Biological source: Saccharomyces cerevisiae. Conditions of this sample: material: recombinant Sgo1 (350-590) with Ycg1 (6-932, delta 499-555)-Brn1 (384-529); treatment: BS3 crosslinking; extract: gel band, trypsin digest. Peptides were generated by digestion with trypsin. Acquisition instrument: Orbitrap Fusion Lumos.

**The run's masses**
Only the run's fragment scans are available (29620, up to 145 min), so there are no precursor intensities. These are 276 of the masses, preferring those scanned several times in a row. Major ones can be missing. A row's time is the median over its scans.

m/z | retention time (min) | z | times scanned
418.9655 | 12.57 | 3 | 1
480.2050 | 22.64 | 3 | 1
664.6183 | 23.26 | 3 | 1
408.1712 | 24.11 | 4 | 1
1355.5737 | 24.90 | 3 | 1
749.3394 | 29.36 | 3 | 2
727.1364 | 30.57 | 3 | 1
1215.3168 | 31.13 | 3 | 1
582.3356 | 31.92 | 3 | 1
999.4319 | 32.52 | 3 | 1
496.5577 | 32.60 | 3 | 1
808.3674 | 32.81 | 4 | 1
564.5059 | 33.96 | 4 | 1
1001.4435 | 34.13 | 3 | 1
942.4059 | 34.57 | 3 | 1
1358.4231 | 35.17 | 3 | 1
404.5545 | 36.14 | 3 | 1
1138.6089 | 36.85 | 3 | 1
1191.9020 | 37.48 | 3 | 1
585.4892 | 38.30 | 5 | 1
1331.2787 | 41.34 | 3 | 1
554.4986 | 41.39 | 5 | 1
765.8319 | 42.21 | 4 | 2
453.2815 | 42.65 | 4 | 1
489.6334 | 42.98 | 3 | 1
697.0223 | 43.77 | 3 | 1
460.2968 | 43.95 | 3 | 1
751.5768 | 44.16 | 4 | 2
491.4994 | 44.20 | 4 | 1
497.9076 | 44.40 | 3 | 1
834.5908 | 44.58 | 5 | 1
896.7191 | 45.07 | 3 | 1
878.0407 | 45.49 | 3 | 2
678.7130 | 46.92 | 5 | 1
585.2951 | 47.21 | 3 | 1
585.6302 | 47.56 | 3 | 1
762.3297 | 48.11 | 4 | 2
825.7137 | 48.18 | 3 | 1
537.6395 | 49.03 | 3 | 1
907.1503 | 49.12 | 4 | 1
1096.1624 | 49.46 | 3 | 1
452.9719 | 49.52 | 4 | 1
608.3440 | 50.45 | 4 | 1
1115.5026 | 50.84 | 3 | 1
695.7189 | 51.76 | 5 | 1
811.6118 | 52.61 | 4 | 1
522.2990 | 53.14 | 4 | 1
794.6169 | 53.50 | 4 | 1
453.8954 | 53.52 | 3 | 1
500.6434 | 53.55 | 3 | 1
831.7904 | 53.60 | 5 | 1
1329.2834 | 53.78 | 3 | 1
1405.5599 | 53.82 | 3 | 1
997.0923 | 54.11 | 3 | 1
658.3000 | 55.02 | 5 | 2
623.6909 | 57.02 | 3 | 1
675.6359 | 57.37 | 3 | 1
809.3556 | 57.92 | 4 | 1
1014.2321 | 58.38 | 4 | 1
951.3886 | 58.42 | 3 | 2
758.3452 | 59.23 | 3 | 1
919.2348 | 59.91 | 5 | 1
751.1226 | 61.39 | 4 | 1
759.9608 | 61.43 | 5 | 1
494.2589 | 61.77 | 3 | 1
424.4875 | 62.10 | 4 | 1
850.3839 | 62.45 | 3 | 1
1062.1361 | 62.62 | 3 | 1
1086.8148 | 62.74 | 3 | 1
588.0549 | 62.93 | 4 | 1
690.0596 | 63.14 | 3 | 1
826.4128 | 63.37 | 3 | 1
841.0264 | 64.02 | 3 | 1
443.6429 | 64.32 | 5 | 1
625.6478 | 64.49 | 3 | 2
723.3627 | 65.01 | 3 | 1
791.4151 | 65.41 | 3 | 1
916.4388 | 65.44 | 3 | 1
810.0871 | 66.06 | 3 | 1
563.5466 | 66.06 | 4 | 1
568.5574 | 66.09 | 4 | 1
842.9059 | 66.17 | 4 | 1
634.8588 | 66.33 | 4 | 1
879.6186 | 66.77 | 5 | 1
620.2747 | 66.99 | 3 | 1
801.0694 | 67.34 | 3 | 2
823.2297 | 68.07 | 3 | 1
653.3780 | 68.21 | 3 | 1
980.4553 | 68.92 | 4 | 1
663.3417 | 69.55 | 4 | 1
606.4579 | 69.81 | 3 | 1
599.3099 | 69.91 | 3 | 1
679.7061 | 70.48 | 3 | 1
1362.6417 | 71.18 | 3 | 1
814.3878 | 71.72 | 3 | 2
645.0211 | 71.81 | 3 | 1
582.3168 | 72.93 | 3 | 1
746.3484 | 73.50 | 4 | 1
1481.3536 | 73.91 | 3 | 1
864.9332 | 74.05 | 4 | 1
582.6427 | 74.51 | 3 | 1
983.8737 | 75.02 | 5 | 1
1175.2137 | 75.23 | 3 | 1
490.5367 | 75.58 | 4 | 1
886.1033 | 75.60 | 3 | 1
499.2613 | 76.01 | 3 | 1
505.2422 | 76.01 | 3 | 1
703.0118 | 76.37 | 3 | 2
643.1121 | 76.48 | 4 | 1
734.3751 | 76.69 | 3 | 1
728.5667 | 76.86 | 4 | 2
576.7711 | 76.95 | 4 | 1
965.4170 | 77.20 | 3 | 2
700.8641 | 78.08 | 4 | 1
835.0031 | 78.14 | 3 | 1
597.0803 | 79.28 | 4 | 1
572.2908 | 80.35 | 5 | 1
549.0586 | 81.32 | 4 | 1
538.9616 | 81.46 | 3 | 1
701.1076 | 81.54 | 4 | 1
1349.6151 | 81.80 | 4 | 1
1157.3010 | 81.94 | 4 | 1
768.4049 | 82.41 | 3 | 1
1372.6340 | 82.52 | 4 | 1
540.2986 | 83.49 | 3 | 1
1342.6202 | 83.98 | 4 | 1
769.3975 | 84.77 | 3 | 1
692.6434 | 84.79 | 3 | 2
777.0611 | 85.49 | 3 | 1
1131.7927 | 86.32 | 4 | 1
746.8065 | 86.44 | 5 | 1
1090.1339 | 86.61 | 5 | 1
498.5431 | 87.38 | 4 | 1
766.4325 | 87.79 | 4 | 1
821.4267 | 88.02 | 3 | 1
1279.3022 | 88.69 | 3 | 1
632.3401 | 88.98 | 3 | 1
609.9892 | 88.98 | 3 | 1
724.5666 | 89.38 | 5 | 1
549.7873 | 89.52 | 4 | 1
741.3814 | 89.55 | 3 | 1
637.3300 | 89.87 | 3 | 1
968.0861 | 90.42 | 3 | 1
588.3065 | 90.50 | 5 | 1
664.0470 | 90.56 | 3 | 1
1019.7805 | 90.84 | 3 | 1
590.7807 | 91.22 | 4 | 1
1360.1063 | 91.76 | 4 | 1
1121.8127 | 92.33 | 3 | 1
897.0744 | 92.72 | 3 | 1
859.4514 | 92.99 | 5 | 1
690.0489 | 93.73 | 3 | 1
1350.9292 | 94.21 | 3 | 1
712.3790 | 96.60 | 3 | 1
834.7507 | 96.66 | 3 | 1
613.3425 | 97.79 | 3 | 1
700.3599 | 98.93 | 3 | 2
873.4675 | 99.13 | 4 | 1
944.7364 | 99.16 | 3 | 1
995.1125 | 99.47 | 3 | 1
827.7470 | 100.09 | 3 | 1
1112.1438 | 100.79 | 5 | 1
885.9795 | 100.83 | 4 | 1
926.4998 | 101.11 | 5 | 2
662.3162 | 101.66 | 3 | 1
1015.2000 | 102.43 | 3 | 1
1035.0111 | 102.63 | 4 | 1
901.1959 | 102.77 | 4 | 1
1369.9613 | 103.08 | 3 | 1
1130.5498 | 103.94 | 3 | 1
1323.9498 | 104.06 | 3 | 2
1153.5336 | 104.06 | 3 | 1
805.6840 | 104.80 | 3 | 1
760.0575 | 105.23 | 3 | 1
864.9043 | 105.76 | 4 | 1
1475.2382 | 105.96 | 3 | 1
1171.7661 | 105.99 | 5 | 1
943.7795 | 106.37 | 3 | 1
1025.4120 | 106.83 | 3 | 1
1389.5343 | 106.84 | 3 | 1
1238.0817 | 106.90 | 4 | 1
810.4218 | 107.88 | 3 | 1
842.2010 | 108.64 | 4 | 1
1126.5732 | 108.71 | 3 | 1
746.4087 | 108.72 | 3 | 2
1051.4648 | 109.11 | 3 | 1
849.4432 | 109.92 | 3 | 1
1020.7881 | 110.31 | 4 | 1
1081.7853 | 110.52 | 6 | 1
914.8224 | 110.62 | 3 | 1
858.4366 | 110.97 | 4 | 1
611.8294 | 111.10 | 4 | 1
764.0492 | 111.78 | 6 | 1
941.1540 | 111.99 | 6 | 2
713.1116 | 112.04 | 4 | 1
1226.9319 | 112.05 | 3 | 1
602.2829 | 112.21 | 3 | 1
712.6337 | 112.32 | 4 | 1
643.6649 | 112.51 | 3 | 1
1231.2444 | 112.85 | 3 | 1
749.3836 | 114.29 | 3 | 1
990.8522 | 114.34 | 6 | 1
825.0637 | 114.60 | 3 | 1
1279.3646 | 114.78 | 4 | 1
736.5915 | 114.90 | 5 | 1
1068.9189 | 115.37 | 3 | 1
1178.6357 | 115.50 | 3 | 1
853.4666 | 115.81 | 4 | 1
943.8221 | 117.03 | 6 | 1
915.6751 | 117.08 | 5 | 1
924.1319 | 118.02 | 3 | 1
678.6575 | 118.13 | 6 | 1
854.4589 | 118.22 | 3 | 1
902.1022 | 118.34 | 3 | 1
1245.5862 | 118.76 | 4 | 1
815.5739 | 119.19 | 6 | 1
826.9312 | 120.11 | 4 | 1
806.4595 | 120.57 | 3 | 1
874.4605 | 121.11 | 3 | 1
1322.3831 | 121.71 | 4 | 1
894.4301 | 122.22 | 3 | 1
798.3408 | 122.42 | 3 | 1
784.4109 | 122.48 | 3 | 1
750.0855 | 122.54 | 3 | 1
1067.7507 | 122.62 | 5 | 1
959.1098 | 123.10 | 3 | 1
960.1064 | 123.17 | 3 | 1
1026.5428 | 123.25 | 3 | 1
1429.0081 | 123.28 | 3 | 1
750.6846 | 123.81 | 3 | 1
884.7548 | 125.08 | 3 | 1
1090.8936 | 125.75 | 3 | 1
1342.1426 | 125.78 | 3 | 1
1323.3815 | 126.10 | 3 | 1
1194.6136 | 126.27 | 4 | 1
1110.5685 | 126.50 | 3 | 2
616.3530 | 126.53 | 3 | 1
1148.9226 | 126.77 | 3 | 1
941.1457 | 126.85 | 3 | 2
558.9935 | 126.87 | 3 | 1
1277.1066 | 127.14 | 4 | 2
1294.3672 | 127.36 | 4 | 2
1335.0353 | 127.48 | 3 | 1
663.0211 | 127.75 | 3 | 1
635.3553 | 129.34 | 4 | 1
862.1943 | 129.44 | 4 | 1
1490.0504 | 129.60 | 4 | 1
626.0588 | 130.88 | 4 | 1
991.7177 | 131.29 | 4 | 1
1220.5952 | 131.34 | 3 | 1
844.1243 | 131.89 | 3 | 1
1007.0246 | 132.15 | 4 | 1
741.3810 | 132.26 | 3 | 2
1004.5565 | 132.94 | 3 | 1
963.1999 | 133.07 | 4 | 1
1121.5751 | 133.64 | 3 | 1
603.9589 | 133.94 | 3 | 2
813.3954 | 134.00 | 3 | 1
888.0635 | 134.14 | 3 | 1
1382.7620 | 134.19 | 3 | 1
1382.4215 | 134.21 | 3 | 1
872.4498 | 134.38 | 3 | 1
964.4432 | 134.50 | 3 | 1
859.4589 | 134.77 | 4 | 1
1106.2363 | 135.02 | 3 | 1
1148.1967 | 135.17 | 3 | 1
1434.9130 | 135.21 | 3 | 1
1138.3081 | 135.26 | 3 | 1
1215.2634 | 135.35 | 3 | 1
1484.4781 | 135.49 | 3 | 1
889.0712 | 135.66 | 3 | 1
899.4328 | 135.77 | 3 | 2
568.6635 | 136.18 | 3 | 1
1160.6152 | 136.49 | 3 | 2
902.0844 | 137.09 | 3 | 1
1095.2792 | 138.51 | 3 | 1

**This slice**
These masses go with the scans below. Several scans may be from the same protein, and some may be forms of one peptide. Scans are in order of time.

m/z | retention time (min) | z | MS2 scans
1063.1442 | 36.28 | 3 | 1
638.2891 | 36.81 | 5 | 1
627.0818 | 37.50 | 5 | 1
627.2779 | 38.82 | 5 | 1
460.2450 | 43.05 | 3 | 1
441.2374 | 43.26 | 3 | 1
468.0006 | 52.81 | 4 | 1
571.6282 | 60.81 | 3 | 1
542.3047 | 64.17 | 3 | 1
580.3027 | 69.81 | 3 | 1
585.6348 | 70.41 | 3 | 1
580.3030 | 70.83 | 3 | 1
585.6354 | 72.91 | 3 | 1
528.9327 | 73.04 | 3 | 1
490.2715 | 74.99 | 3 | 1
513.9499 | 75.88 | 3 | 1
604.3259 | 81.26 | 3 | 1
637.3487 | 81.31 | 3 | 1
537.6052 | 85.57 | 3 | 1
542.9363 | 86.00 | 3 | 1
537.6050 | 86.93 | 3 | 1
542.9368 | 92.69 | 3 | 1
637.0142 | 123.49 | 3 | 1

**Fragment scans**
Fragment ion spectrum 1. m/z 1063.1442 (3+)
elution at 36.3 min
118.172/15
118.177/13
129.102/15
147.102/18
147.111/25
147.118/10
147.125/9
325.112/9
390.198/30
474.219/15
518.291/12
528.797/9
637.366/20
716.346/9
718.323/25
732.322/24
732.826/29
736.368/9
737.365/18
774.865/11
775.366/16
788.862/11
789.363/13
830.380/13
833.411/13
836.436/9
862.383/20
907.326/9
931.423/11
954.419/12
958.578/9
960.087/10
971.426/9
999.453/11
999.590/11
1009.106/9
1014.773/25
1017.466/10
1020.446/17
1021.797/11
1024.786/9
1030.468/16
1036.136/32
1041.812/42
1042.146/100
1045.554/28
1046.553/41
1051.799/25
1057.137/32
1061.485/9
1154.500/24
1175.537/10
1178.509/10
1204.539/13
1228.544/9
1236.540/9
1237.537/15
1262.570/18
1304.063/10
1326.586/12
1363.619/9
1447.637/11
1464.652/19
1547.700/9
Sequence: KTEDEIH(cam)EDTAHLM(ox)TTSNNNSNNKNEK - 45%; or KTEDEIHED(cam)TAHLM(ox)TTSNNNSNNKNEK - 15%; or KTEDEIHE(cam)DTAHLM(ox)TTSNNNSNNKNEK - 15%; or other - 25%
Fragment ions (best match): y1-H2O 129.102 | y1 147.111 | y3 390.198 | b4 474.219 | y4 518.291 | b6 716.346 | b12²⁺ 732.322 | b12²⁺+i 732.826 | b13²⁺ 788.862 | b13²⁺+i 789.363 | y7 833.411 | b14²⁺ 862.383 | y16²⁺ 931.423 | b16-H2O²⁺ 954.419 | y18²⁺ 1017.466 | y26³⁺ 1020.446 | precursor-CH4SO³⁺ 1041.812 | precursor-CH4SO³⁺+i 1042.146 | precursor-H2O³⁺ 1057.137 | y9 1061.485 | b9 1154.500 | y10 1175.537 | y21-CH4SO²⁺ 1204.539 | y21²⁺ 1236.540 | b10-H2O 1237.537 | y11 1262.570 | b11 1326.586 | y12 1363.619 | y13-NH3 1447.637 | y13 1464.652 | y14-CH4SO 1547.700

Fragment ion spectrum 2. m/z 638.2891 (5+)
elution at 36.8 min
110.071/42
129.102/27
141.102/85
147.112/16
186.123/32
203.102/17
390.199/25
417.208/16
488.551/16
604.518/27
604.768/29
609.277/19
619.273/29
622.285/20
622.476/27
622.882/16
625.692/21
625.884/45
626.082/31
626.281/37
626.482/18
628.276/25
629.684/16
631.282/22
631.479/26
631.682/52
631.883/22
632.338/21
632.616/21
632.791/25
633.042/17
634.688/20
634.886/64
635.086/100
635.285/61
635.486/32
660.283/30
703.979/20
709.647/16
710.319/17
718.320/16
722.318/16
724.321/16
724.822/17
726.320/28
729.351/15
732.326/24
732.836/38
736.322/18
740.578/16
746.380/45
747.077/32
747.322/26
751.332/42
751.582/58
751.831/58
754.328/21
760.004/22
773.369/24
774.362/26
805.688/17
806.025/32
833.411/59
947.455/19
Sequence: K(cam)TEDEIHEDTAHLM(ox)TTSNNNSNNKNEK - 60%; or other - 40%
Fragment ions: imm H 110.071 | y1-H2O 129.102 | y1 147.112 | y3 390.199 | y7²⁺ 417.208 | b12³⁺ 488.551 | b10-H2O²⁺ 619.273 | b10²⁺ 628.276 | y5 632.338 | precursor-H2O⁵⁺ 634.688 | precursor-NH3⁵⁺ 634.886 | precursor-NH3⁵⁺+i 635.086 | precursor-NH3⁵⁺+2i 635.285 | precursor-NH3⁵⁺+3i 635.486 | b5 660.283 | b18³⁺ 709.647 | y13-NH3²⁺ 724.321 | y13-NH3²⁺+i 724.822 | y6-NH3 729.351 | b12²⁺ 732.326 | y13²⁺ 732.836 | y6 746.380 | y20³⁺ 760.004 | b6 773.369 | y21³⁺ 805.688 | y21³⁺+i 806.025 | y7 833.411 | y8 947.455

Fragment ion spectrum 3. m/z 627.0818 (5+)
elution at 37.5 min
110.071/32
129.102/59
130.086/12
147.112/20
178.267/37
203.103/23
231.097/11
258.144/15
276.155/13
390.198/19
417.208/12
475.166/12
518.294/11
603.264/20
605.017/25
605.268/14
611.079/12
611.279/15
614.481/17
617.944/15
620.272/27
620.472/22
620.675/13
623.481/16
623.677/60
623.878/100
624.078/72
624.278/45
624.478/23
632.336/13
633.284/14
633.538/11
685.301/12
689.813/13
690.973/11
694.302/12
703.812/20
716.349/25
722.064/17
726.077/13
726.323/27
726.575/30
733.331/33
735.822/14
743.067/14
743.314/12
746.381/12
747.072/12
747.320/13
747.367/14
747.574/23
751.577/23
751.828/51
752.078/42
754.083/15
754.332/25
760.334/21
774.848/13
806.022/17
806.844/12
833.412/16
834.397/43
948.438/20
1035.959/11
Sequence: KTEDEIHEDTAHLM(ox)TTSNNN(deam)SNNKNEK - 75%; or KTEDEIHEDTAHLM(ox)TTSNNNSN(deam)NKNEK - 15%; or KTEDEIHEDTAHLM(ox)TTSN(deam)NNSNNKNEK - 5%
Fragment ions (best match): imm H 110.071 | y1-H2O 129.102 | y1-NH3 130.086 | y1 147.112 | y2-H2O 258.144 | y2 276.155 | y3 390.198 | y7²⁺ 417.208 | int. TEDE 475.166 | y4 518.294 | b5 603.264 | precursor-H2O⁵⁺ 623.481 | precursor-NH3⁵⁺ 623.677 | precursor-NH3⁵⁺+i 623.878 | precursor-NH3⁵⁺+2i 624.078 | precursor-NH3⁵⁺+3i 624.278 | y5 632.336 | b12²⁺ 703.812 | b6 716.349 | y13²⁺ 733.331 | y6 746.381 | y20³⁺ 760.334 | y14-CH4SO²⁺ 774.848 | y21³⁺ 806.022 | y14²⁺ 806.844 | y7 833.412 | y8 948.438

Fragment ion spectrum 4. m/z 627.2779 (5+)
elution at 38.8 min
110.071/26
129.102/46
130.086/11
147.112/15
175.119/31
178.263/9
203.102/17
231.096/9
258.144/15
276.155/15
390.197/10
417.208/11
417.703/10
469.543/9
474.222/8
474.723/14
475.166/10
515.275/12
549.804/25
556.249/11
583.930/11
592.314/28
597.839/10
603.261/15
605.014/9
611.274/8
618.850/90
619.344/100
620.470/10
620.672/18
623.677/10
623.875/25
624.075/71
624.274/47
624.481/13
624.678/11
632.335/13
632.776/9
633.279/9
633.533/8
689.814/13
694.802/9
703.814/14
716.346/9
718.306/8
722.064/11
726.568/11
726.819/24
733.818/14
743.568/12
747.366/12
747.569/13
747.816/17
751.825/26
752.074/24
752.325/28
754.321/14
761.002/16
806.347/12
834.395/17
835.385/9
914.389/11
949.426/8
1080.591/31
Sequence: KTEDEIHEDTAHLM(ox)TTSNNN(deam)SN(deam)NKNEK - 70%; or KTEDEIHEDTAHLM(ox)TTSNN(deam)NSN(deam)NKNEK - 10%; or KTEDEIHEDTAHLM(ox)TTSN(deam)NNSN(deam)NKNEK - 5%
Fragment ions (best match): imm H 110.071 | y1-H2O 129.102 | y1-NH3 130.086 | y1 147.112 | y2-H2O 258.144 | y2 276.155 | y3 390.197 | y7²⁺ 417.703 | b12³⁺ 469.543 | b4 474.222 | int. TEDE 475.166 | b14³⁺ 556.249 | b5 603.261 | precursor-H2O⁵⁺ 623.677 | precursor-NH3⁵⁺ 623.875 | precursor-NH3⁵⁺+i 624.075 | precursor-NH3⁵⁺+2i 624.274 | y5 632.335 | y11²⁺ 632.776 | y11²⁺+i 633.279 | b12-H2O²⁺ 694.802 | b12²⁺ 703.814 | b6 716.346 | y13²⁺ 733.818 | y6 747.366 | y21³⁺ 806.347 | y7 834.395 | b7-H2O 835.385 | y8 949.426

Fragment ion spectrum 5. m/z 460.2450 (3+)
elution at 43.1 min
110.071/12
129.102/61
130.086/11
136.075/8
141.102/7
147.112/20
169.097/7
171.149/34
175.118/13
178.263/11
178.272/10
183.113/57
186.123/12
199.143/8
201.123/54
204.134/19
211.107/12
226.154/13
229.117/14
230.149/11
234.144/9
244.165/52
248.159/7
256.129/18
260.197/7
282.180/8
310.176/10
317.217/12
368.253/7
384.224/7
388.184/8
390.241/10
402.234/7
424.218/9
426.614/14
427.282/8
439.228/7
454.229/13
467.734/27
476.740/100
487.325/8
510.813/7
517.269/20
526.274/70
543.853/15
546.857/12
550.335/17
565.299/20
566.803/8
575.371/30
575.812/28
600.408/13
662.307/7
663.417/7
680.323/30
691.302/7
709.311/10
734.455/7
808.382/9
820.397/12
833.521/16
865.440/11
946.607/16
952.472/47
Sequence: EVVVSK(cam)DYGTPK - 75%; or other - 25%
Fragment ions: y1-H2O 129.102 | y1-NH3 130.086 | imm Y 136.075 | y1 147.112 | int. VV-CO 171.149 | int. VV 199.143 | a2 201.123 | b2-H2O 211.107 | y2-H2O 226.154 | b2 229.117 | y2 244.165 | int. GTP 256.129 | b3-H2O 310.176 | y4-H2O 384.224 | int. SK(cam)D 388.184 | y4 402.234 | y7-H2O²⁺ 424.218 | y8-H2O²⁺ 467.734 | y8²⁺ 476.740 | y9-H2O²⁺ 517.269 | y9²⁺ 526.274 | y5 565.299 | y10-H2O²⁺ 566.803 | y10²⁺ 575.812 | y6-H2O 662.307 | y6 680.323 | y7 865.440 | y8 952.472

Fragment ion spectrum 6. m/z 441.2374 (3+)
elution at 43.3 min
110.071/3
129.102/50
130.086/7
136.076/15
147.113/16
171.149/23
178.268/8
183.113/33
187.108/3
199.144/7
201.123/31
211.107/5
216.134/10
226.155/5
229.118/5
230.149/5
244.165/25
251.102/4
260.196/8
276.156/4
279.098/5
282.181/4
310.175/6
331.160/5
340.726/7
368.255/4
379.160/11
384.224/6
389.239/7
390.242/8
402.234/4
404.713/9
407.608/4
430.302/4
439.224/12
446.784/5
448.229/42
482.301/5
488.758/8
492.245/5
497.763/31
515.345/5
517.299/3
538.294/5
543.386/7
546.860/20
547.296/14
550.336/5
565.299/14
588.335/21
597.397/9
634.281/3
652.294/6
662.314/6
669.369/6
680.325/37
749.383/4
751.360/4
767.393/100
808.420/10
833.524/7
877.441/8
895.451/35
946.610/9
Sequence: EVVVSKDYGTPK - 99%
Fragment ions: y1-H2O 129.102 | y1-NH3 130.086 | imm Y 136.076 | y1 147.113 | int. VV-CO 171.149 | int. VS 187.108 | int. VV 199.144 | a2 201.123 | b2-H2O 211.107 | int. SK 216.134 | y2-H2O 226.155 | b2 229.118 | y2 244.165 | int. DY-CO 251.102 | int. DY 279.098 | b3-H2O 310.175 | int. SKD 331.160 | y4-H2O 384.224 | y4 402.234 | y7²⁺ 404.713 | y8-H2O²⁺ 439.224 | y8²⁺ 448.229 | y9-H2O²⁺ 488.758 | y9²⁺ 497.763 | y10-H2O²⁺ 538.294 | y10²⁺ 547.296 | y5 565.299 | y6-H2O 662.314 | y6 680.325 | y7 808.420 | y8-H2O 877.441 | y8 895.451

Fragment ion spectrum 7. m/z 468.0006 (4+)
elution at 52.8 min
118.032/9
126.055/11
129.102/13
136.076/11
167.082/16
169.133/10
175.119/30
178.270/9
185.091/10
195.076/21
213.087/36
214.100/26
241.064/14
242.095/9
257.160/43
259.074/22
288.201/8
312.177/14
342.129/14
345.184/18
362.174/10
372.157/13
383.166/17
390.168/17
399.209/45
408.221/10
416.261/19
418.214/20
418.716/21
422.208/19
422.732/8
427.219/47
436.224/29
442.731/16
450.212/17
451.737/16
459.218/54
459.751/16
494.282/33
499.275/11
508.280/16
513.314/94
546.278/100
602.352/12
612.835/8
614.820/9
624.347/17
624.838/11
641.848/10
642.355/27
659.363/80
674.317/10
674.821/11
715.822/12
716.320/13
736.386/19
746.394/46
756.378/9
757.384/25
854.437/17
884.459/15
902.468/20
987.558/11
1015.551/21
Sequence: RKSLSQDSIPDEPQLR - 99%
Fragment ions: y1 175.119 | y4²⁺ 257.160 | y2 288.201 | int. PDE 342.129 | b7²⁺ 408.221 | y3 416.261 | y7-H2O²⁺ 418.716 | b8-H2O²⁺ 442.731 | b8²⁺ 451.737 | b9-H2O²⁺ 499.275 | b9²⁺ 508.280 | y4 513.314 | y5-H2O 624.347 | y5 642.355 | y6 757.384 | y7 854.437 | b8-H2O 884.459 | b8 902.468 | a9 987.558 | b9 1015.551

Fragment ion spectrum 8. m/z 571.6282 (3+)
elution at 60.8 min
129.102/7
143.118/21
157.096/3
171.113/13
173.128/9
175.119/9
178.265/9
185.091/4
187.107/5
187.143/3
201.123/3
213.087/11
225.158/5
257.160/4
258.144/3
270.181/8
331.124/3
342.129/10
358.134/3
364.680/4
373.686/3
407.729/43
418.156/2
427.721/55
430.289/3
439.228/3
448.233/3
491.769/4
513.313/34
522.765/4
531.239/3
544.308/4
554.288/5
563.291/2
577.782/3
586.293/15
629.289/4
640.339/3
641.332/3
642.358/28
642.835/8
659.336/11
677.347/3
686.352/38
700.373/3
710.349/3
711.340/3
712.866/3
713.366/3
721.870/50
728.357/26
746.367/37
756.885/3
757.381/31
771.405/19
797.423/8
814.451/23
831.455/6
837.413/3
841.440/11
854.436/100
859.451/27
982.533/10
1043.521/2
Compared with scan 7, the neutral mass is about 156.11 Da lighter. Shared peaks include scan 7's y1, y4, y4²⁺, y5, y6 and y7. Moved by the same mass, divided by the ion's charge: that scan's b8 to 746.367 (b7 here), b8²⁺ to 373.686 (b7²⁺ here), b9 to 859.451 (b8 here).
Sequence: KSLSQDSIPDEPQLR - 90%
Fragment ions: int. SL-CO 173.128 | y1 175.119 | int. PD-CO 185.091 | int. SL 201.123 | int. PD 213.087 | y4²⁺ 257.160 | int. SQD 331.124 | int. PDE 342.129 | b7-H2O²⁺ 364.680 | b7²⁺ 373.686 | int. SQDS 418.156 | y7²⁺ 427.721 | y4 513.313 | b5 544.308 | y5 642.358 | b6 659.336 | b7-H2O 728.357 | b7 746.367 | y6 757.381 | a8 831.455 | y7-NH3 837.413 | b8-H2O 841.440 | y7 854.436 | b8 859.451

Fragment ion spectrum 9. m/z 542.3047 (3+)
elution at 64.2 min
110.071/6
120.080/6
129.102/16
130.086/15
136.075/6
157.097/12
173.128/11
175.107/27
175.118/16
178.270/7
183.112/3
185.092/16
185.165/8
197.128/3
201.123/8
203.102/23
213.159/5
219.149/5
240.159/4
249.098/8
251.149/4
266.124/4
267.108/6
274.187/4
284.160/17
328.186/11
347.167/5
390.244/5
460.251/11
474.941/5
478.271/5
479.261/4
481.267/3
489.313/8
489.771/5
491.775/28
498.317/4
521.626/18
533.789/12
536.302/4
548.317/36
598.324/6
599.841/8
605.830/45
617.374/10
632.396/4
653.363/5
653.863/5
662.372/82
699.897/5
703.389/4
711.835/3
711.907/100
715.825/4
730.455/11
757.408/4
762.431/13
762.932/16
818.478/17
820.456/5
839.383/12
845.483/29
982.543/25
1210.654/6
Sequence: TTVIDIHDLQVSKR - 99%
Fragment ions: imm H 110.071 | int. TV-CO 173.128 | a2 175.107 | y1 175.118 | int. TV-H2O 183.112 | b2-H2O 185.092 | int. VI-CO 185.165 | int. TV 201.123 | b2 203.102 | int. VI 213.159 | int. IH 251.149 | b3-H2O 284.160 | int. VID 328.186 | y3 390.244 | y12³⁺ 474.941 | int. IDIH 479.261 | y4 489.313 | y8²⁺ 491.775 | precursor-H2O³⁺ 536.302 | y9²⁺ 548.317 | y10²⁺ 605.830 | y5 617.374 | y11-H2O²⁺ 653.363 | y11-NH3²⁺ 653.863 | y11²⁺ 662.372 | y12-NH3²⁺ 703.389 | y12²⁺ 711.907 | y6 730.455 | y13²⁺ 762.431 | y13²⁺+i 762.932 | y7 845.483 | y8 982.543 | y10 1210.654

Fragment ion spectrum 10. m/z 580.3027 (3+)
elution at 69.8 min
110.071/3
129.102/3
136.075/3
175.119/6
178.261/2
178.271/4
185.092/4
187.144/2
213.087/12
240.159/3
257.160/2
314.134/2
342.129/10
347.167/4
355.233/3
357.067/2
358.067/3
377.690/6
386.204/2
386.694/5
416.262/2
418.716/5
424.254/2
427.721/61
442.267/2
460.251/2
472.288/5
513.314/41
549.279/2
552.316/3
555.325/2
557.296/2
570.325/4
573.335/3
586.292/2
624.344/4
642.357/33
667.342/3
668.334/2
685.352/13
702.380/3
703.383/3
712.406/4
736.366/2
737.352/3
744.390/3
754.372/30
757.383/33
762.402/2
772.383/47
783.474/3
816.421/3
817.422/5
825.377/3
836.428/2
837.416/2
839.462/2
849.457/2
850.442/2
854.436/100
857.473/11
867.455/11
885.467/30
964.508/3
Sequence: (+26)-KSLSQDSIPDEPQLR - 45%; or other - 55%
Fragment ions: y1 175.119 | int. PD-CO 185.092 | int. PD 213.087 | y4²⁺ 257.160 | int. PDE 342.129 | b3 355.233 | b7-H2O²⁺ 377.690 | b7²⁺ 386.694 | y3 416.262 | y7-H2O²⁺ 418.716 | b4-H2O 424.254 | y7²⁺ 427.721 | b4 442.267 | y4 513.314 | b10²⁺ 549.279 | b5-H2O 552.316 | b5 570.325 | y5-H2O 624.344 | y5 642.357 | b6-H2O 667.342 | b6 685.352 | a7 744.390 | b7-H2O 754.372 | y6 757.383 | b7 772.383 | y7-H2O 836.428 | y7-NH3 837.416 | y7 854.436 | a8 857.473 | b8-H2O 867.455 | b8 885.467 | b9-H2O 964.508

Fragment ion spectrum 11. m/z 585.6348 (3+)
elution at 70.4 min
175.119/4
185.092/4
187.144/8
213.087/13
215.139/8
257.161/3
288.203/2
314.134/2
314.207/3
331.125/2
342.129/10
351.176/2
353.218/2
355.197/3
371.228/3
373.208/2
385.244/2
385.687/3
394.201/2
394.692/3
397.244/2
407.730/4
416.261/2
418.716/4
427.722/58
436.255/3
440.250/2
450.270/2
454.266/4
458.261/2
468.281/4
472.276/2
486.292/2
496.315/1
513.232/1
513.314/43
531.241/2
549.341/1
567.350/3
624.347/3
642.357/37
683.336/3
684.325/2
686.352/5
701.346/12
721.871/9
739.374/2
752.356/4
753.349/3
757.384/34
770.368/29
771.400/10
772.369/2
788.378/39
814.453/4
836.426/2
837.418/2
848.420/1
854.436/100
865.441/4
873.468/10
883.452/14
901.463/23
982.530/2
Against scan 8, the neutral mass is about 42.02 Da heavier. Recurring here: that scan's y1, y4, y4²⁺, y5, y6, y7 and y7²⁺. Shifted by that mass, divided by the ion's charge: that scan's b6 to 701.346, b7 to 788.378, b7²⁺ to 394.692, b8 to 901.463.
Sequence: (ac)-KSLSQDSIPDEPQLR - 85%; or other - 15%
Fragment ions: y1 175.119 | int. PD-CO 185.092 | int. PD 213.087 | y4²⁺ 257.161 | y2 288.203 | int. SQD 331.125 | int. PDE 342.129 | b6²⁺ 351.176 | b3-H2O 353.218 | b3 371.228 | b7-H2O²⁺ 385.687 | b7²⁺ 394.692 | y3 416.261 | y7-H2O²⁺ 418.716 | y7²⁺ 427.722 | b4-H2O 440.250 | b4 458.261 | y4 513.314 | y5-H2O 624.347 | y5 642.357 | b6-H2O 683.336 | b6-NH3 684.325 | b6 701.346 | y6-H2O 739.374 | y6 757.384 | b7-H2O 770.368 | b7 788.378 | y7-H2O 836.426 | y7-NH3 837.418 | y7 854.436 | a8 873.468 | b8-H2O 883.452 | b8 901.463

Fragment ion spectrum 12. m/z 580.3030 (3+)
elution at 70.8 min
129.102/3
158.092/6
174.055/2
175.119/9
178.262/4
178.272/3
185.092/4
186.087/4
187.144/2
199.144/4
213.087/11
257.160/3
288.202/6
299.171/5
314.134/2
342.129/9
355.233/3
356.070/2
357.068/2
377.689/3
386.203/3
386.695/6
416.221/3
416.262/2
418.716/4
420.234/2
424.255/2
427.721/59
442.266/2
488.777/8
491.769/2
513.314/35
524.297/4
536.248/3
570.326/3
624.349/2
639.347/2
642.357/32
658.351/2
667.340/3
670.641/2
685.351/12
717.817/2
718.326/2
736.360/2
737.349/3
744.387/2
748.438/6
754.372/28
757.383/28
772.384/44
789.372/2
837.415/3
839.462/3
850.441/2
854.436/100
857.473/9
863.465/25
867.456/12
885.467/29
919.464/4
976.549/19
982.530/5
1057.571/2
Compared with scan 8, the neutral mass is about 26.02 Da heavier. Recurring here: that scan's y1, y4, y4²⁺, y5, y6, y7 and y7²⁺. Shifted by that mass, divided by the ion's charge: scan 8's b5 to 570.326, b6 to 685.351, b7 to 772.384, b7²⁺ to 386.695, b8 to 885.467.
Sequence: (+26)-KSLSQDSIPDEPQLR - 50%; or other - 50%
Fragment ions: y1-NH3 158.092 | y1 175.119 | int. PD-CO 185.092 | int. PD 213.087 | y4²⁺ 257.160 | y2 288.202 | int. PDE 342.129 | b3 355.233 | b7-H2O²⁺ 377.689 | b7²⁺ 386.695 | y3 416.262 | y7-H2O²⁺ 418.716 | b4-H2O 424.255 | y7²⁺ 427.721 | b4 442.266 | y4 513.314 | b5 570.326 | y5-H2O 624.349 | y5 642.357 | b6-H2O 667.340 | b6 685.351 | a7 744.387 | b7-H2O 754.372 | y6 757.383 | b7 772.384 | y7-NH3 837.415 | y7 854.436 | a8 857.473 | b8-H2O 867.456 | b8 885.467

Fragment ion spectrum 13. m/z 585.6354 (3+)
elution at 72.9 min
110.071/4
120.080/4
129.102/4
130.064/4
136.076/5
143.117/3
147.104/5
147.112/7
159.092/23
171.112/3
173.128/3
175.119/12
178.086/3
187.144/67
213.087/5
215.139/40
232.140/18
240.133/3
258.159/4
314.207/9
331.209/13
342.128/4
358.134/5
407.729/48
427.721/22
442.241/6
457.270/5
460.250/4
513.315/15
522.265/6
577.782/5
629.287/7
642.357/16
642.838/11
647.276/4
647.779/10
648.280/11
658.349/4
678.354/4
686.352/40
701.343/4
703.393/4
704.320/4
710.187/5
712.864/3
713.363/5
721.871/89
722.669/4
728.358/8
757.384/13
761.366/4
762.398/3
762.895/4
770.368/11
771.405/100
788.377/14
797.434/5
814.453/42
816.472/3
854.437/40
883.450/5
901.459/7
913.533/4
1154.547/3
Sequence: (ac)-KSLSQDSIPDEPQLR - 45%; or other - 55%
Fragment ions: a1 143.117 | b1 171.112 | y1 175.119 | b2-H2O 240.133 | y7²⁺ 427.721 | y4 513.315 | y5 642.357 | b6 701.343 | y6 757.384 | b7-H2O 770.368 | b7 788.377 | y7 854.437 | b8-H2O 883.450 | b8 901.459

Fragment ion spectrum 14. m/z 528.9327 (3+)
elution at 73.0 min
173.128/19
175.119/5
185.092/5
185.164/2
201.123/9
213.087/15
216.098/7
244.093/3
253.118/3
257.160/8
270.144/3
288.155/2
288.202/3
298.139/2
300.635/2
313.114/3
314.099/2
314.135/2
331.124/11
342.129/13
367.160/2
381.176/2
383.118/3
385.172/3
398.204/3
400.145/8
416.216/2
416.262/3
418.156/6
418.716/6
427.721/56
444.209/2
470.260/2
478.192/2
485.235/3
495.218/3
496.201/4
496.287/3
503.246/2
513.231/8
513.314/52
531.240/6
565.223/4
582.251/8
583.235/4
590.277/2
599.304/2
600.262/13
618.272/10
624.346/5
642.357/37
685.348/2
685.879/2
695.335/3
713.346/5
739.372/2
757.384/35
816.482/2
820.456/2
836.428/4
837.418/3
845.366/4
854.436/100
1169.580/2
Against scan 8, the neutral mass is about 128.09 Da lighter. Recurring here: that scan's y1, y4, y4²⁺, y5, y6, y7 and y7²⁺. Shifted by that mass: that scan's b5 to 416.216 (b4 here), b6 to 531.240 (b5 here), b7 to 618.272 (b6 here).
Sequence: SLSQDSIPDEPQLR - 99%
Fragment ions: a2 173.128 | y1 175.119 | int. PD-CO 185.092 | b2 201.123 | int. PD 213.087 | int. SQ 216.098 | int. QD 244.093 | y4²⁺ 257.160 | b3-H2O 270.144 | b3 288.155 | y2 288.202 | int. SQD-H2O 313.114 | int. SQD 331.124 | int. PDE 342.129 | b4-H2O 398.204 | b4 416.216 | y3 416.262 | int. SQDS 418.156 | y7-H2O²⁺ 418.716 | y7²⁺ 427.721 | int. LSQD 444.209 | y4-NH3 496.287 | a5 503.246 | b5-H2O 513.231 | y4 513.314 | b5 531.240 | a6 590.277 | b6-H2O 600.262 | b6 618.272 | y5-H2O 624.346 | y5 642.357 | b7-H2O 713.346 | y6-H2O 739.372 | y6 757.384 | y7-H2O 836.428 | y7-NH3 837.418 | y7 854.436 | y10 1169.580

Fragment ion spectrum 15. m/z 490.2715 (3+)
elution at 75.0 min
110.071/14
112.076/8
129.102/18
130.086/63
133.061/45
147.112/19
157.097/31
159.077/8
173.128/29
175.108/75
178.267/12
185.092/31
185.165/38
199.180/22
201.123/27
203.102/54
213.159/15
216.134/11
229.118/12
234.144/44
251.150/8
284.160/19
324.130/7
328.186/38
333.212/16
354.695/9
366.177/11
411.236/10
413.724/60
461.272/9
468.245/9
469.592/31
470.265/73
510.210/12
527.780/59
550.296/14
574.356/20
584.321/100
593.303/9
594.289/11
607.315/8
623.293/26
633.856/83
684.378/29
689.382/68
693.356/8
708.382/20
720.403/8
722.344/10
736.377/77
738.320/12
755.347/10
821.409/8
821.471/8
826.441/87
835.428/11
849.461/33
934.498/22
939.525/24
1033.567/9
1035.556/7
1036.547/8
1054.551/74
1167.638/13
Compared with scan 9, this peptide measures about 156.10 Da lighter. Shared peaks include scan 9's b2. Moved by the same mass: that scan's y3 to 234.144 (y2 here), y4 to 333.212 (y3 here), y5 to 461.272 (y4 here), y6 to 574.356 (y5 here), y7 to 689.382 (y6 here).
Sequence: TTVIDIHDLQVSK - 99%
Fragment ions: imm H 110.071 | y1-H2O 129.102 | y1-NH3 130.086 | y1 147.112 | int. TV-CO 173.128 | a2 175.108 | b2-H2O 185.092 | int. VI-CO 185.165 | int. TV 201.123 | b2 203.102 | int. VI 213.159 | y2-H2O 216.134 | int. ID 229.118 | y2 234.144 | int. IH 251.150 | b3-H2O 284.160 | int. VID 328.186 | y3 333.212 | int. DIH 366.177 | y7²⁺ 413.724 | y4 461.272 | y8²⁺ 470.265 | y9²⁺ 527.780 | y5 574.356 | y10²⁺ 584.321 | y11²⁺ 633.856 | y12²⁺ 684.378 | y6 689.382 | y7 826.441 | y8 939.525 | y9-H2O 1036.547 | y9 1054.551 | y10 1167.638

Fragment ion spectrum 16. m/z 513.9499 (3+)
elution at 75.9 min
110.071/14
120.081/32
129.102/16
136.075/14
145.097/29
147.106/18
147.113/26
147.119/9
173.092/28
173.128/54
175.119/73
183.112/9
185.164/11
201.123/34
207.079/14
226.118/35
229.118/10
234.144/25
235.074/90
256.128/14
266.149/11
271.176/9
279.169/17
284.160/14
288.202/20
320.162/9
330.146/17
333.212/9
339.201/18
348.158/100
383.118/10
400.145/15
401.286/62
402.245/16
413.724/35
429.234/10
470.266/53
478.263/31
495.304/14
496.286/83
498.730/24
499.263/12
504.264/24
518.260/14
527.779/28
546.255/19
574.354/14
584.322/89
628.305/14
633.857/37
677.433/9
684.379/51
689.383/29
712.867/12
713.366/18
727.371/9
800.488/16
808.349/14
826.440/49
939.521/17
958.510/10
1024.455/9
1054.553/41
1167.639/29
Against scan 15, the neutral mass is about 71.04 Da heavier. Shared peaks include scan 15's y8, y8²⁺, y9, y9²⁺, y10, y10²⁺, y11²⁺ and y12²⁺.
Sequence: ATTVIDIHDLQVSK - 99%
Fragment ions: imm H 110.071 | y1-H2O 129.102 | a2 145.097 | y1 147.113 | b2 173.092 | y2 234.144 | b3-H2O 256.128 | y5-NH3²⁺ 279.169 | y3 333.212 | y7²⁺ 413.724 | int. TVID 429.234 | y8²⁺ 470.266 | y9²⁺ 527.779 | y5 574.354 | y10²⁺ 584.322 | y11²⁺ 633.857 | y12²⁺ 684.379 | y6 689.383 | y7 826.440 | y8 939.521 | y9 1054.553 | y10 1167.639

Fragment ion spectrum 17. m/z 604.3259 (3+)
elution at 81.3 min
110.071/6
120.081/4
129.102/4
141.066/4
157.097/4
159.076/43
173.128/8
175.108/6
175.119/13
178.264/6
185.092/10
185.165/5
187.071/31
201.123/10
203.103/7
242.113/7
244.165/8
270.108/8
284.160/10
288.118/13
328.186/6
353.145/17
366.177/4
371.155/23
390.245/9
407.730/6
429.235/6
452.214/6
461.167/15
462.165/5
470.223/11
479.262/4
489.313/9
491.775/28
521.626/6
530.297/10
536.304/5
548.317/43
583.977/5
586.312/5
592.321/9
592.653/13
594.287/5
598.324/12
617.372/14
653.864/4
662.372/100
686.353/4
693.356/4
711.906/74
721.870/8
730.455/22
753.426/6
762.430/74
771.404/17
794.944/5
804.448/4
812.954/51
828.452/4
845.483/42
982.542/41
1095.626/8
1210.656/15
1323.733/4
Relative to scan 9, the neutral mass is about 186.06 Da heavier. Shared peaks include scan 9's y7, y8, y8²⁺, y9²⁺, y10, y11²⁺, y12²⁺ and y13²⁺.
Sequence: DATTVIDIHDLQVSKR - 99%
Fragment ions: imm H 110.071 | a2 159.076 | int. TV-CO 173.128 | int. TT-CO 175.108 | y1 175.119 | int. TT-H2O 185.092 | b2 187.071 | int. TV 201.123 | int. TT 203.103 | b3-H2O 270.108 | b3 288.118 | int. VID 328.186 | int. DIH 366.177 | b4-H2O 371.155 | y3 390.245 | int. TVID 429.235 | b5-H2O 470.223 | int. IDIH 479.262 | y4 489.313 | y8²⁺ 491.775 | y9²⁺ 548.317 | precursor-H2O³⁺ 598.324 | y5 617.372 | y11-NH3²⁺ 653.864 | y11²⁺ 662.372 | y12²⁺ 711.906 | y6 730.455 | y13-H2O²⁺ 753.426 | y13²⁺ 762.430 | y14-NH3²⁺ 804.448 | y14²⁺ 812.954 | y7-NH3 828.452 | y7 845.483 | y8 982.542 | y9 1095.626 | y10 1210.656 | y11 1323.733

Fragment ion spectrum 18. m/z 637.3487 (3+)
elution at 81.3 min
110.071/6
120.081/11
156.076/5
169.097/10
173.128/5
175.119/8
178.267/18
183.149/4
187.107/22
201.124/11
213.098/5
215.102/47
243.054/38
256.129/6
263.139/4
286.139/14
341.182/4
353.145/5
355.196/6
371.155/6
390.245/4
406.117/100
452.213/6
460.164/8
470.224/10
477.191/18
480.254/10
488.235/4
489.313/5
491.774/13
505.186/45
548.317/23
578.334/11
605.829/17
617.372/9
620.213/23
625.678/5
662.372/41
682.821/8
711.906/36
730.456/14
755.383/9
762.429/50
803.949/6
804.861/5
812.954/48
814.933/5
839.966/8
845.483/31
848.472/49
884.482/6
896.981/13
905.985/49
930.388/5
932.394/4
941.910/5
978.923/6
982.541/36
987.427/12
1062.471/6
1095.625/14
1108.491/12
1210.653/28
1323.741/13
Against scan 17, the neutral mass is about 99.07 Da heavier. Recurring here: scan 17's y9, y9²⁺, y10, y11, y11²⁺, y12²⁺, y13²⁺ and y14²⁺. Moved by the same mass: that scan's b2 to 286.139 (b3 here).
Sequence: VDATTVIDIHDLQVSKR - 99%
Fragment ions: imm H 110.071 | int. TV-CO 173.128 | y1 175.119 | a2 187.107 | int. TV 201.124 | b2 215.102 | b3 286.139 | y3 390.245 | b5-H2O 470.224 | b5 488.235 | y4 489.313 | y8²⁺ 491.774 | y9²⁺ 548.317 | y10²⁺ 605.829 | y5 617.372 | y11²⁺ 662.372 | y12²⁺ 711.906 | y6 730.456 | y13²⁺ 762.429 | y14-H2O²⁺ 803.949 | y14²⁺ 812.954 | y15-NH3²⁺ 839.966 | y7 845.483 | y15²⁺ 848.472 | y16-H2O²⁺ 896.981 | y16²⁺ 905.985 | y8 982.541 | y9 1095.625 | y10 1210.653 | y11 1323.741

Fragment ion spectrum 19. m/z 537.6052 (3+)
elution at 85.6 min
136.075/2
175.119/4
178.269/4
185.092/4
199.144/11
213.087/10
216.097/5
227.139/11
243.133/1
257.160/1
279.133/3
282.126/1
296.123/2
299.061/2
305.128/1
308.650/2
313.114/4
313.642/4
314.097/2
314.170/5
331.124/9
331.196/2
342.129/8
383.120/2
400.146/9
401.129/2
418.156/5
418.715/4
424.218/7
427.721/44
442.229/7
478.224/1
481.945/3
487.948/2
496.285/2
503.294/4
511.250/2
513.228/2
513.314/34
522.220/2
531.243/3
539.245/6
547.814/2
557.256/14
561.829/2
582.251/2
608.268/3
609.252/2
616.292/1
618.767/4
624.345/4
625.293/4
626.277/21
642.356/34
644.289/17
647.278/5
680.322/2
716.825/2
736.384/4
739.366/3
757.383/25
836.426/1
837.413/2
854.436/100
Against scan 14, this peptide measures about 26.02 Da heavier. Recurring here: scan 14's y1, y4, y4²⁺, y5 and y7²⁺. Shifted by that mass: that scan's b2 to 227.139, b3 to 314.170, b4 to 442.229, b5 to 557.256, b6 to 644.289.
Sequence: (+26)-SLSQDSIPDEPQLR - 90%
Fragment ions: y1 175.119 | int. PD-CO 185.092 | a2 199.144 | int. PD 213.087 | int. SQ 216.097 | b2 227.139 | y4²⁺ 257.160 | int. SQD-H2O 313.114 | b3 314.170 | int. SQD 331.124 | int. PDE 342.129 | int. SQDS 418.156 | y7-H2O²⁺ 418.715 | b4-H2O 424.218 | y7²⁺ 427.721 | b4 442.229 | y4-NH3 496.285 | y4 513.314 | b5-H2O 539.245 | b5 557.256 | a6 616.292 | y5-H2O 624.345 | b6-H2O 626.277 | y5 642.356 | b6 644.289 | int. PDEPQL 680.322 | b7-H2O 739.366

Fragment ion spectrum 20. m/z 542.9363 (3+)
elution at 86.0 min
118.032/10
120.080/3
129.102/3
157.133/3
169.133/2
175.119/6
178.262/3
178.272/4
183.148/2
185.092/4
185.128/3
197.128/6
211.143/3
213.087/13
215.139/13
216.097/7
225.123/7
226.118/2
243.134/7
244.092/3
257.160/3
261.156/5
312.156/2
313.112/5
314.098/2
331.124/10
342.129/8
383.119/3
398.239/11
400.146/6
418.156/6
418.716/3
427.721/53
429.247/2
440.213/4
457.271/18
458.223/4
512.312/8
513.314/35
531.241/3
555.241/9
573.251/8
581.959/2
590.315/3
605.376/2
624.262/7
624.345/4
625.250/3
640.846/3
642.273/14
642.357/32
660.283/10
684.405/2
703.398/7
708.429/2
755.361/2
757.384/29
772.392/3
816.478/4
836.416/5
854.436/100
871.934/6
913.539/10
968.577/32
Relative to scan 14, the neutral mass is about 42.01 Da heavier. Shared peaks include scan 14's y1, y4, y4²⁺, y5, y6, y7 and y7²⁺. Moved by the same mass: scan 14's b2 to 243.134, b4 to 458.223, b5 to 573.251, b6 to 660.283.
Sequence: (ac)-SLSQDSIPDEPQLR - 90%
Fragment ions: y1 175.119 | int. IP-CO 183.148 | int. PD-CO 185.092 | int. IP 211.143 | int. PD 213.087 | a2 215.139 | int. SQ 216.097 | b2-H2O 225.123 | int. PQ 226.118 | b2 243.134 | int. QD 244.092 | y4²⁺ 257.160 | b3-H2O 312.156 | int. SQD-H2O 313.112 | int. SQD 331.124 | int. PDE 342.129 | int. SQDS 418.156 | y7-H2O²⁺ 418.716 | y7²⁺ 427.721 | b4-H2O 440.213 | b4 458.223 | y4 513.314 | b5-H2O 555.241 | b5 573.251 | y5-H2O 624.345 | b6-H2O 642.273 | y5 642.357 | b6 660.283 | b7-H2O 755.361 | y6 757.384 | y7 854.436

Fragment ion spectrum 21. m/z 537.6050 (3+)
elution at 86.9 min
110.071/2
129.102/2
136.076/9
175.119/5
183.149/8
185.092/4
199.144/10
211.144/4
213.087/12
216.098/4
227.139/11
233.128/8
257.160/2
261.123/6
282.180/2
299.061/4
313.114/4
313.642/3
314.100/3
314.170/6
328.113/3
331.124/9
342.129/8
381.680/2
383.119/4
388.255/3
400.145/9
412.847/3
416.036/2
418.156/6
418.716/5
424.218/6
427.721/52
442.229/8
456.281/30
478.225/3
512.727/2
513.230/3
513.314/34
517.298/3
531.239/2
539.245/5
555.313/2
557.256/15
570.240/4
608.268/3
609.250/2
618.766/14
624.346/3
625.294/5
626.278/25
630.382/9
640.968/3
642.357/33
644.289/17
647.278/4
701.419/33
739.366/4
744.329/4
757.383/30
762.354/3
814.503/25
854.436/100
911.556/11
The same precursor as scan 19. The peaks in common include that scan's b4, b5, b6, y1, y4, y4²⁺, y5 and y7²⁺.
Sequence: (+26)-SLSQDSIPDEPQLR - 90%
Fragment ions: y1 175.119 | int. IP-CO 183.149 | int. PD-CO 185.092 | a2 199.144 | int. IP 211.144 | int. PD 213.087 | int. SQ 216.098 | b2 227.139 | y4²⁺ 257.160 | int. SQD-H2O 313.114 | b3 314.170 | int. SQD 331.124 | int. PDE 342.129 | int. SQDS 418.156 | y7-H2O²⁺ 418.716 | b4-H2O 424.218 | y7²⁺ 427.721 | b4 442.229 | y4 513.314 | b5-H2O 539.245 | b5 557.256 | y5-H2O 624.346 | b6-H2O 626.278 | y5 642.357 | b6 644.289 | b7-H2O 739.366

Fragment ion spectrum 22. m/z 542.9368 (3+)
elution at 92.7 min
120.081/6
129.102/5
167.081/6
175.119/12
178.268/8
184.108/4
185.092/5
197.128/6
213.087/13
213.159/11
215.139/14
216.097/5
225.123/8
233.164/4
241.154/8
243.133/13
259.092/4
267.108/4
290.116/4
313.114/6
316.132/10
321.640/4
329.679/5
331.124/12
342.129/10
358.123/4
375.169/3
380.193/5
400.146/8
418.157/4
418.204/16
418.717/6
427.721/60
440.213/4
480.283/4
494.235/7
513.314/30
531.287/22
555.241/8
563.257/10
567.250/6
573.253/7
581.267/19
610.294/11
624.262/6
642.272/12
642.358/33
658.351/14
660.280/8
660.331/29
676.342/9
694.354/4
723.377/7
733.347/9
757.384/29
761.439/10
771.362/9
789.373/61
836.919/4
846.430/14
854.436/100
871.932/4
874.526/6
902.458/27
Same precursor as scan 20, but 7 min later. The peaks in common include scan 20's b5, b6, y1, y4, y5, y6, y7 and y7²⁺.
Sequence: (ac)-SLSQDSIPDEPQLR - 85%; or other - 15%
Fragment ions: y1 175.119 | int. PD-CO 185.092 | int. PD 213.087 | a2 215.139 | int. SQ 216.097 | b2-H2O 225.123 | b2 243.133 | int. SQD-H2O 313.114 | int. SQD 331.124 | int. PDE 342.129 | int. SQDS 418.157 | y7-H2O²⁺ 418.717 | y7²⁺ 427.721 | b4-H2O 440.213 | y4 513.314 | b5-H2O 555.241 | b5 573.253 | b6-H2O 642.272 | y5 642.358 | b6 660.280 | y6 757.384 | y7 854.436

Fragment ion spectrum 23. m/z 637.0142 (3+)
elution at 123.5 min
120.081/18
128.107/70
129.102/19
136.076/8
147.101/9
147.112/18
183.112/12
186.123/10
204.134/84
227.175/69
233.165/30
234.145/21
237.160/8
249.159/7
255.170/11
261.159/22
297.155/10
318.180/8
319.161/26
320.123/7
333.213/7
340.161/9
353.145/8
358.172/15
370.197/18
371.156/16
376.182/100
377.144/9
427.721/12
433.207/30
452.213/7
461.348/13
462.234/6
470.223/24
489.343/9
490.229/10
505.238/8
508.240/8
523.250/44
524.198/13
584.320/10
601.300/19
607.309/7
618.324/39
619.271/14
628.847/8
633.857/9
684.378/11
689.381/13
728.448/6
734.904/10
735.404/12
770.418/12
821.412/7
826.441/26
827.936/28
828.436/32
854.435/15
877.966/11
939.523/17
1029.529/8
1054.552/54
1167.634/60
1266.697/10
Relative to scan 16, the neutral mass is about 369.19 Da heavier. Recurring here: that scan's y6, y7, y8, y9, y10, y10²⁺, y11²⁺ and y12²⁺.
Sequence: (ac)-LVDATTVIDIHDLQVSK - 80%; or other - 20%
Fragment ions: a1 128.107 | y1-H2O 129.102 | y1 147.112 | a2 227.175 | y2 234.145 | b2-H2O 237.160 | b2 255.170 | y3 333.213 | b3 370.197 | y10²⁺ 584.320 | y11²⁺ 633.857 | y12²⁺ 684.378 | y6 689.381 | y13²⁺ 734.904 | y13²⁺+i 735.404 | y14²⁺ 770.418 | y7 826.441 | y15²⁺ 827.936 | y15²⁺+i 828.436 | y8 939.523 | y9 1054.552 | y10 1167.634 | y11 1266.697

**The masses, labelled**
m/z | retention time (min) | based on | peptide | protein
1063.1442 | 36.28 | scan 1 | KTEDEIH(cam)EDTAHLM(ox)TTSNNNSNNKNEK (only a guess) | SGO1, if the peptide is right
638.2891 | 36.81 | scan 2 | K(cam)TEDEIHEDTAHLM(ox)TTSNNNSNNKNEK (uncertain) | SGO1, if the peptide is right
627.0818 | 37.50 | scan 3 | KTEDEIHEDTAHLM(ox)TTSNNN(deam)SNNKNEK (site uncertain) | SGO1
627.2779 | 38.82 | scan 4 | KTEDEIHEDTAHLM(ox)TTSNNN(deam)SN(deam)NKNEK (site uncertain) | SGO1
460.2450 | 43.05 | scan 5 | EVVVSK(cam)DYGTPK (uncertain) | SGO1, if the peptide is right
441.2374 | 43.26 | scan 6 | EVVVSKDYGTPK | SGO1
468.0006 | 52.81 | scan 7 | RKSLSQDSIPDEPQLR | SGO1
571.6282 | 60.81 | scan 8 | KSLSQDSIPDEPQLR | SGO1
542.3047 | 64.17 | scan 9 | TTVIDIHDLQVSKR | SGO1
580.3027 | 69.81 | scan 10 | (+26)-KSLSQDSIPDEPQLR (only a guess) | SGO1, if the peptide is right
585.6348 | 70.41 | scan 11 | (ac)-KSLSQDSIPDEPQLR | SGO1
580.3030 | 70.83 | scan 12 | (+26)-KSLSQDSIPDEPQLR (uncertain) | SGO1, if the peptide is right
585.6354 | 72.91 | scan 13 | (ac)-KSLSQDSIPDEPQLR (only a guess) | SGO1, if the peptide is right
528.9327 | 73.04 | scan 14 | SLSQDSIPDEPQLR | SGO1
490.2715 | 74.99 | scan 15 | TTVIDIHDLQVSK | SGO1
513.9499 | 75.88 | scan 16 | ATTVIDIHDLQVSK | SGO1
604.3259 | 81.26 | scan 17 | DATTVIDIHDLQVSKR | SGO1
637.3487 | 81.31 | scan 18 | VDATTVIDIHDLQVSKR | SGO1
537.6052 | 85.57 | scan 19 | (+26)-SLSQDSIPDEPQLR | SGO1
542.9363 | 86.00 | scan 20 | (ac)-SLSQDSIPDEPQLR | SGO1
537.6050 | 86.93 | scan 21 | (+26)-SLSQDSIPDEPQLR | SGO1
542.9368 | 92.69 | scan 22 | (ac)-SLSQDSIPDEPQLR | SGO1
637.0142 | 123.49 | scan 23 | (ac)-LVDATTVIDIHDLQVSK (uncertain) | SGO1, if the peptide is right

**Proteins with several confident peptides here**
- Scans 3, 4, 6, 7, 8, 9, 11, 14, 15, 16, 17, 18, 19, 20, 21 and 22: 10 peptides of Shugoshin (SGO1, Q08490). These scans cover residues 395-411, 419-446 and 449-475 of its 590 residues. Scans 1, 2, 5, 10, 12, 13 and 23 may belong here too.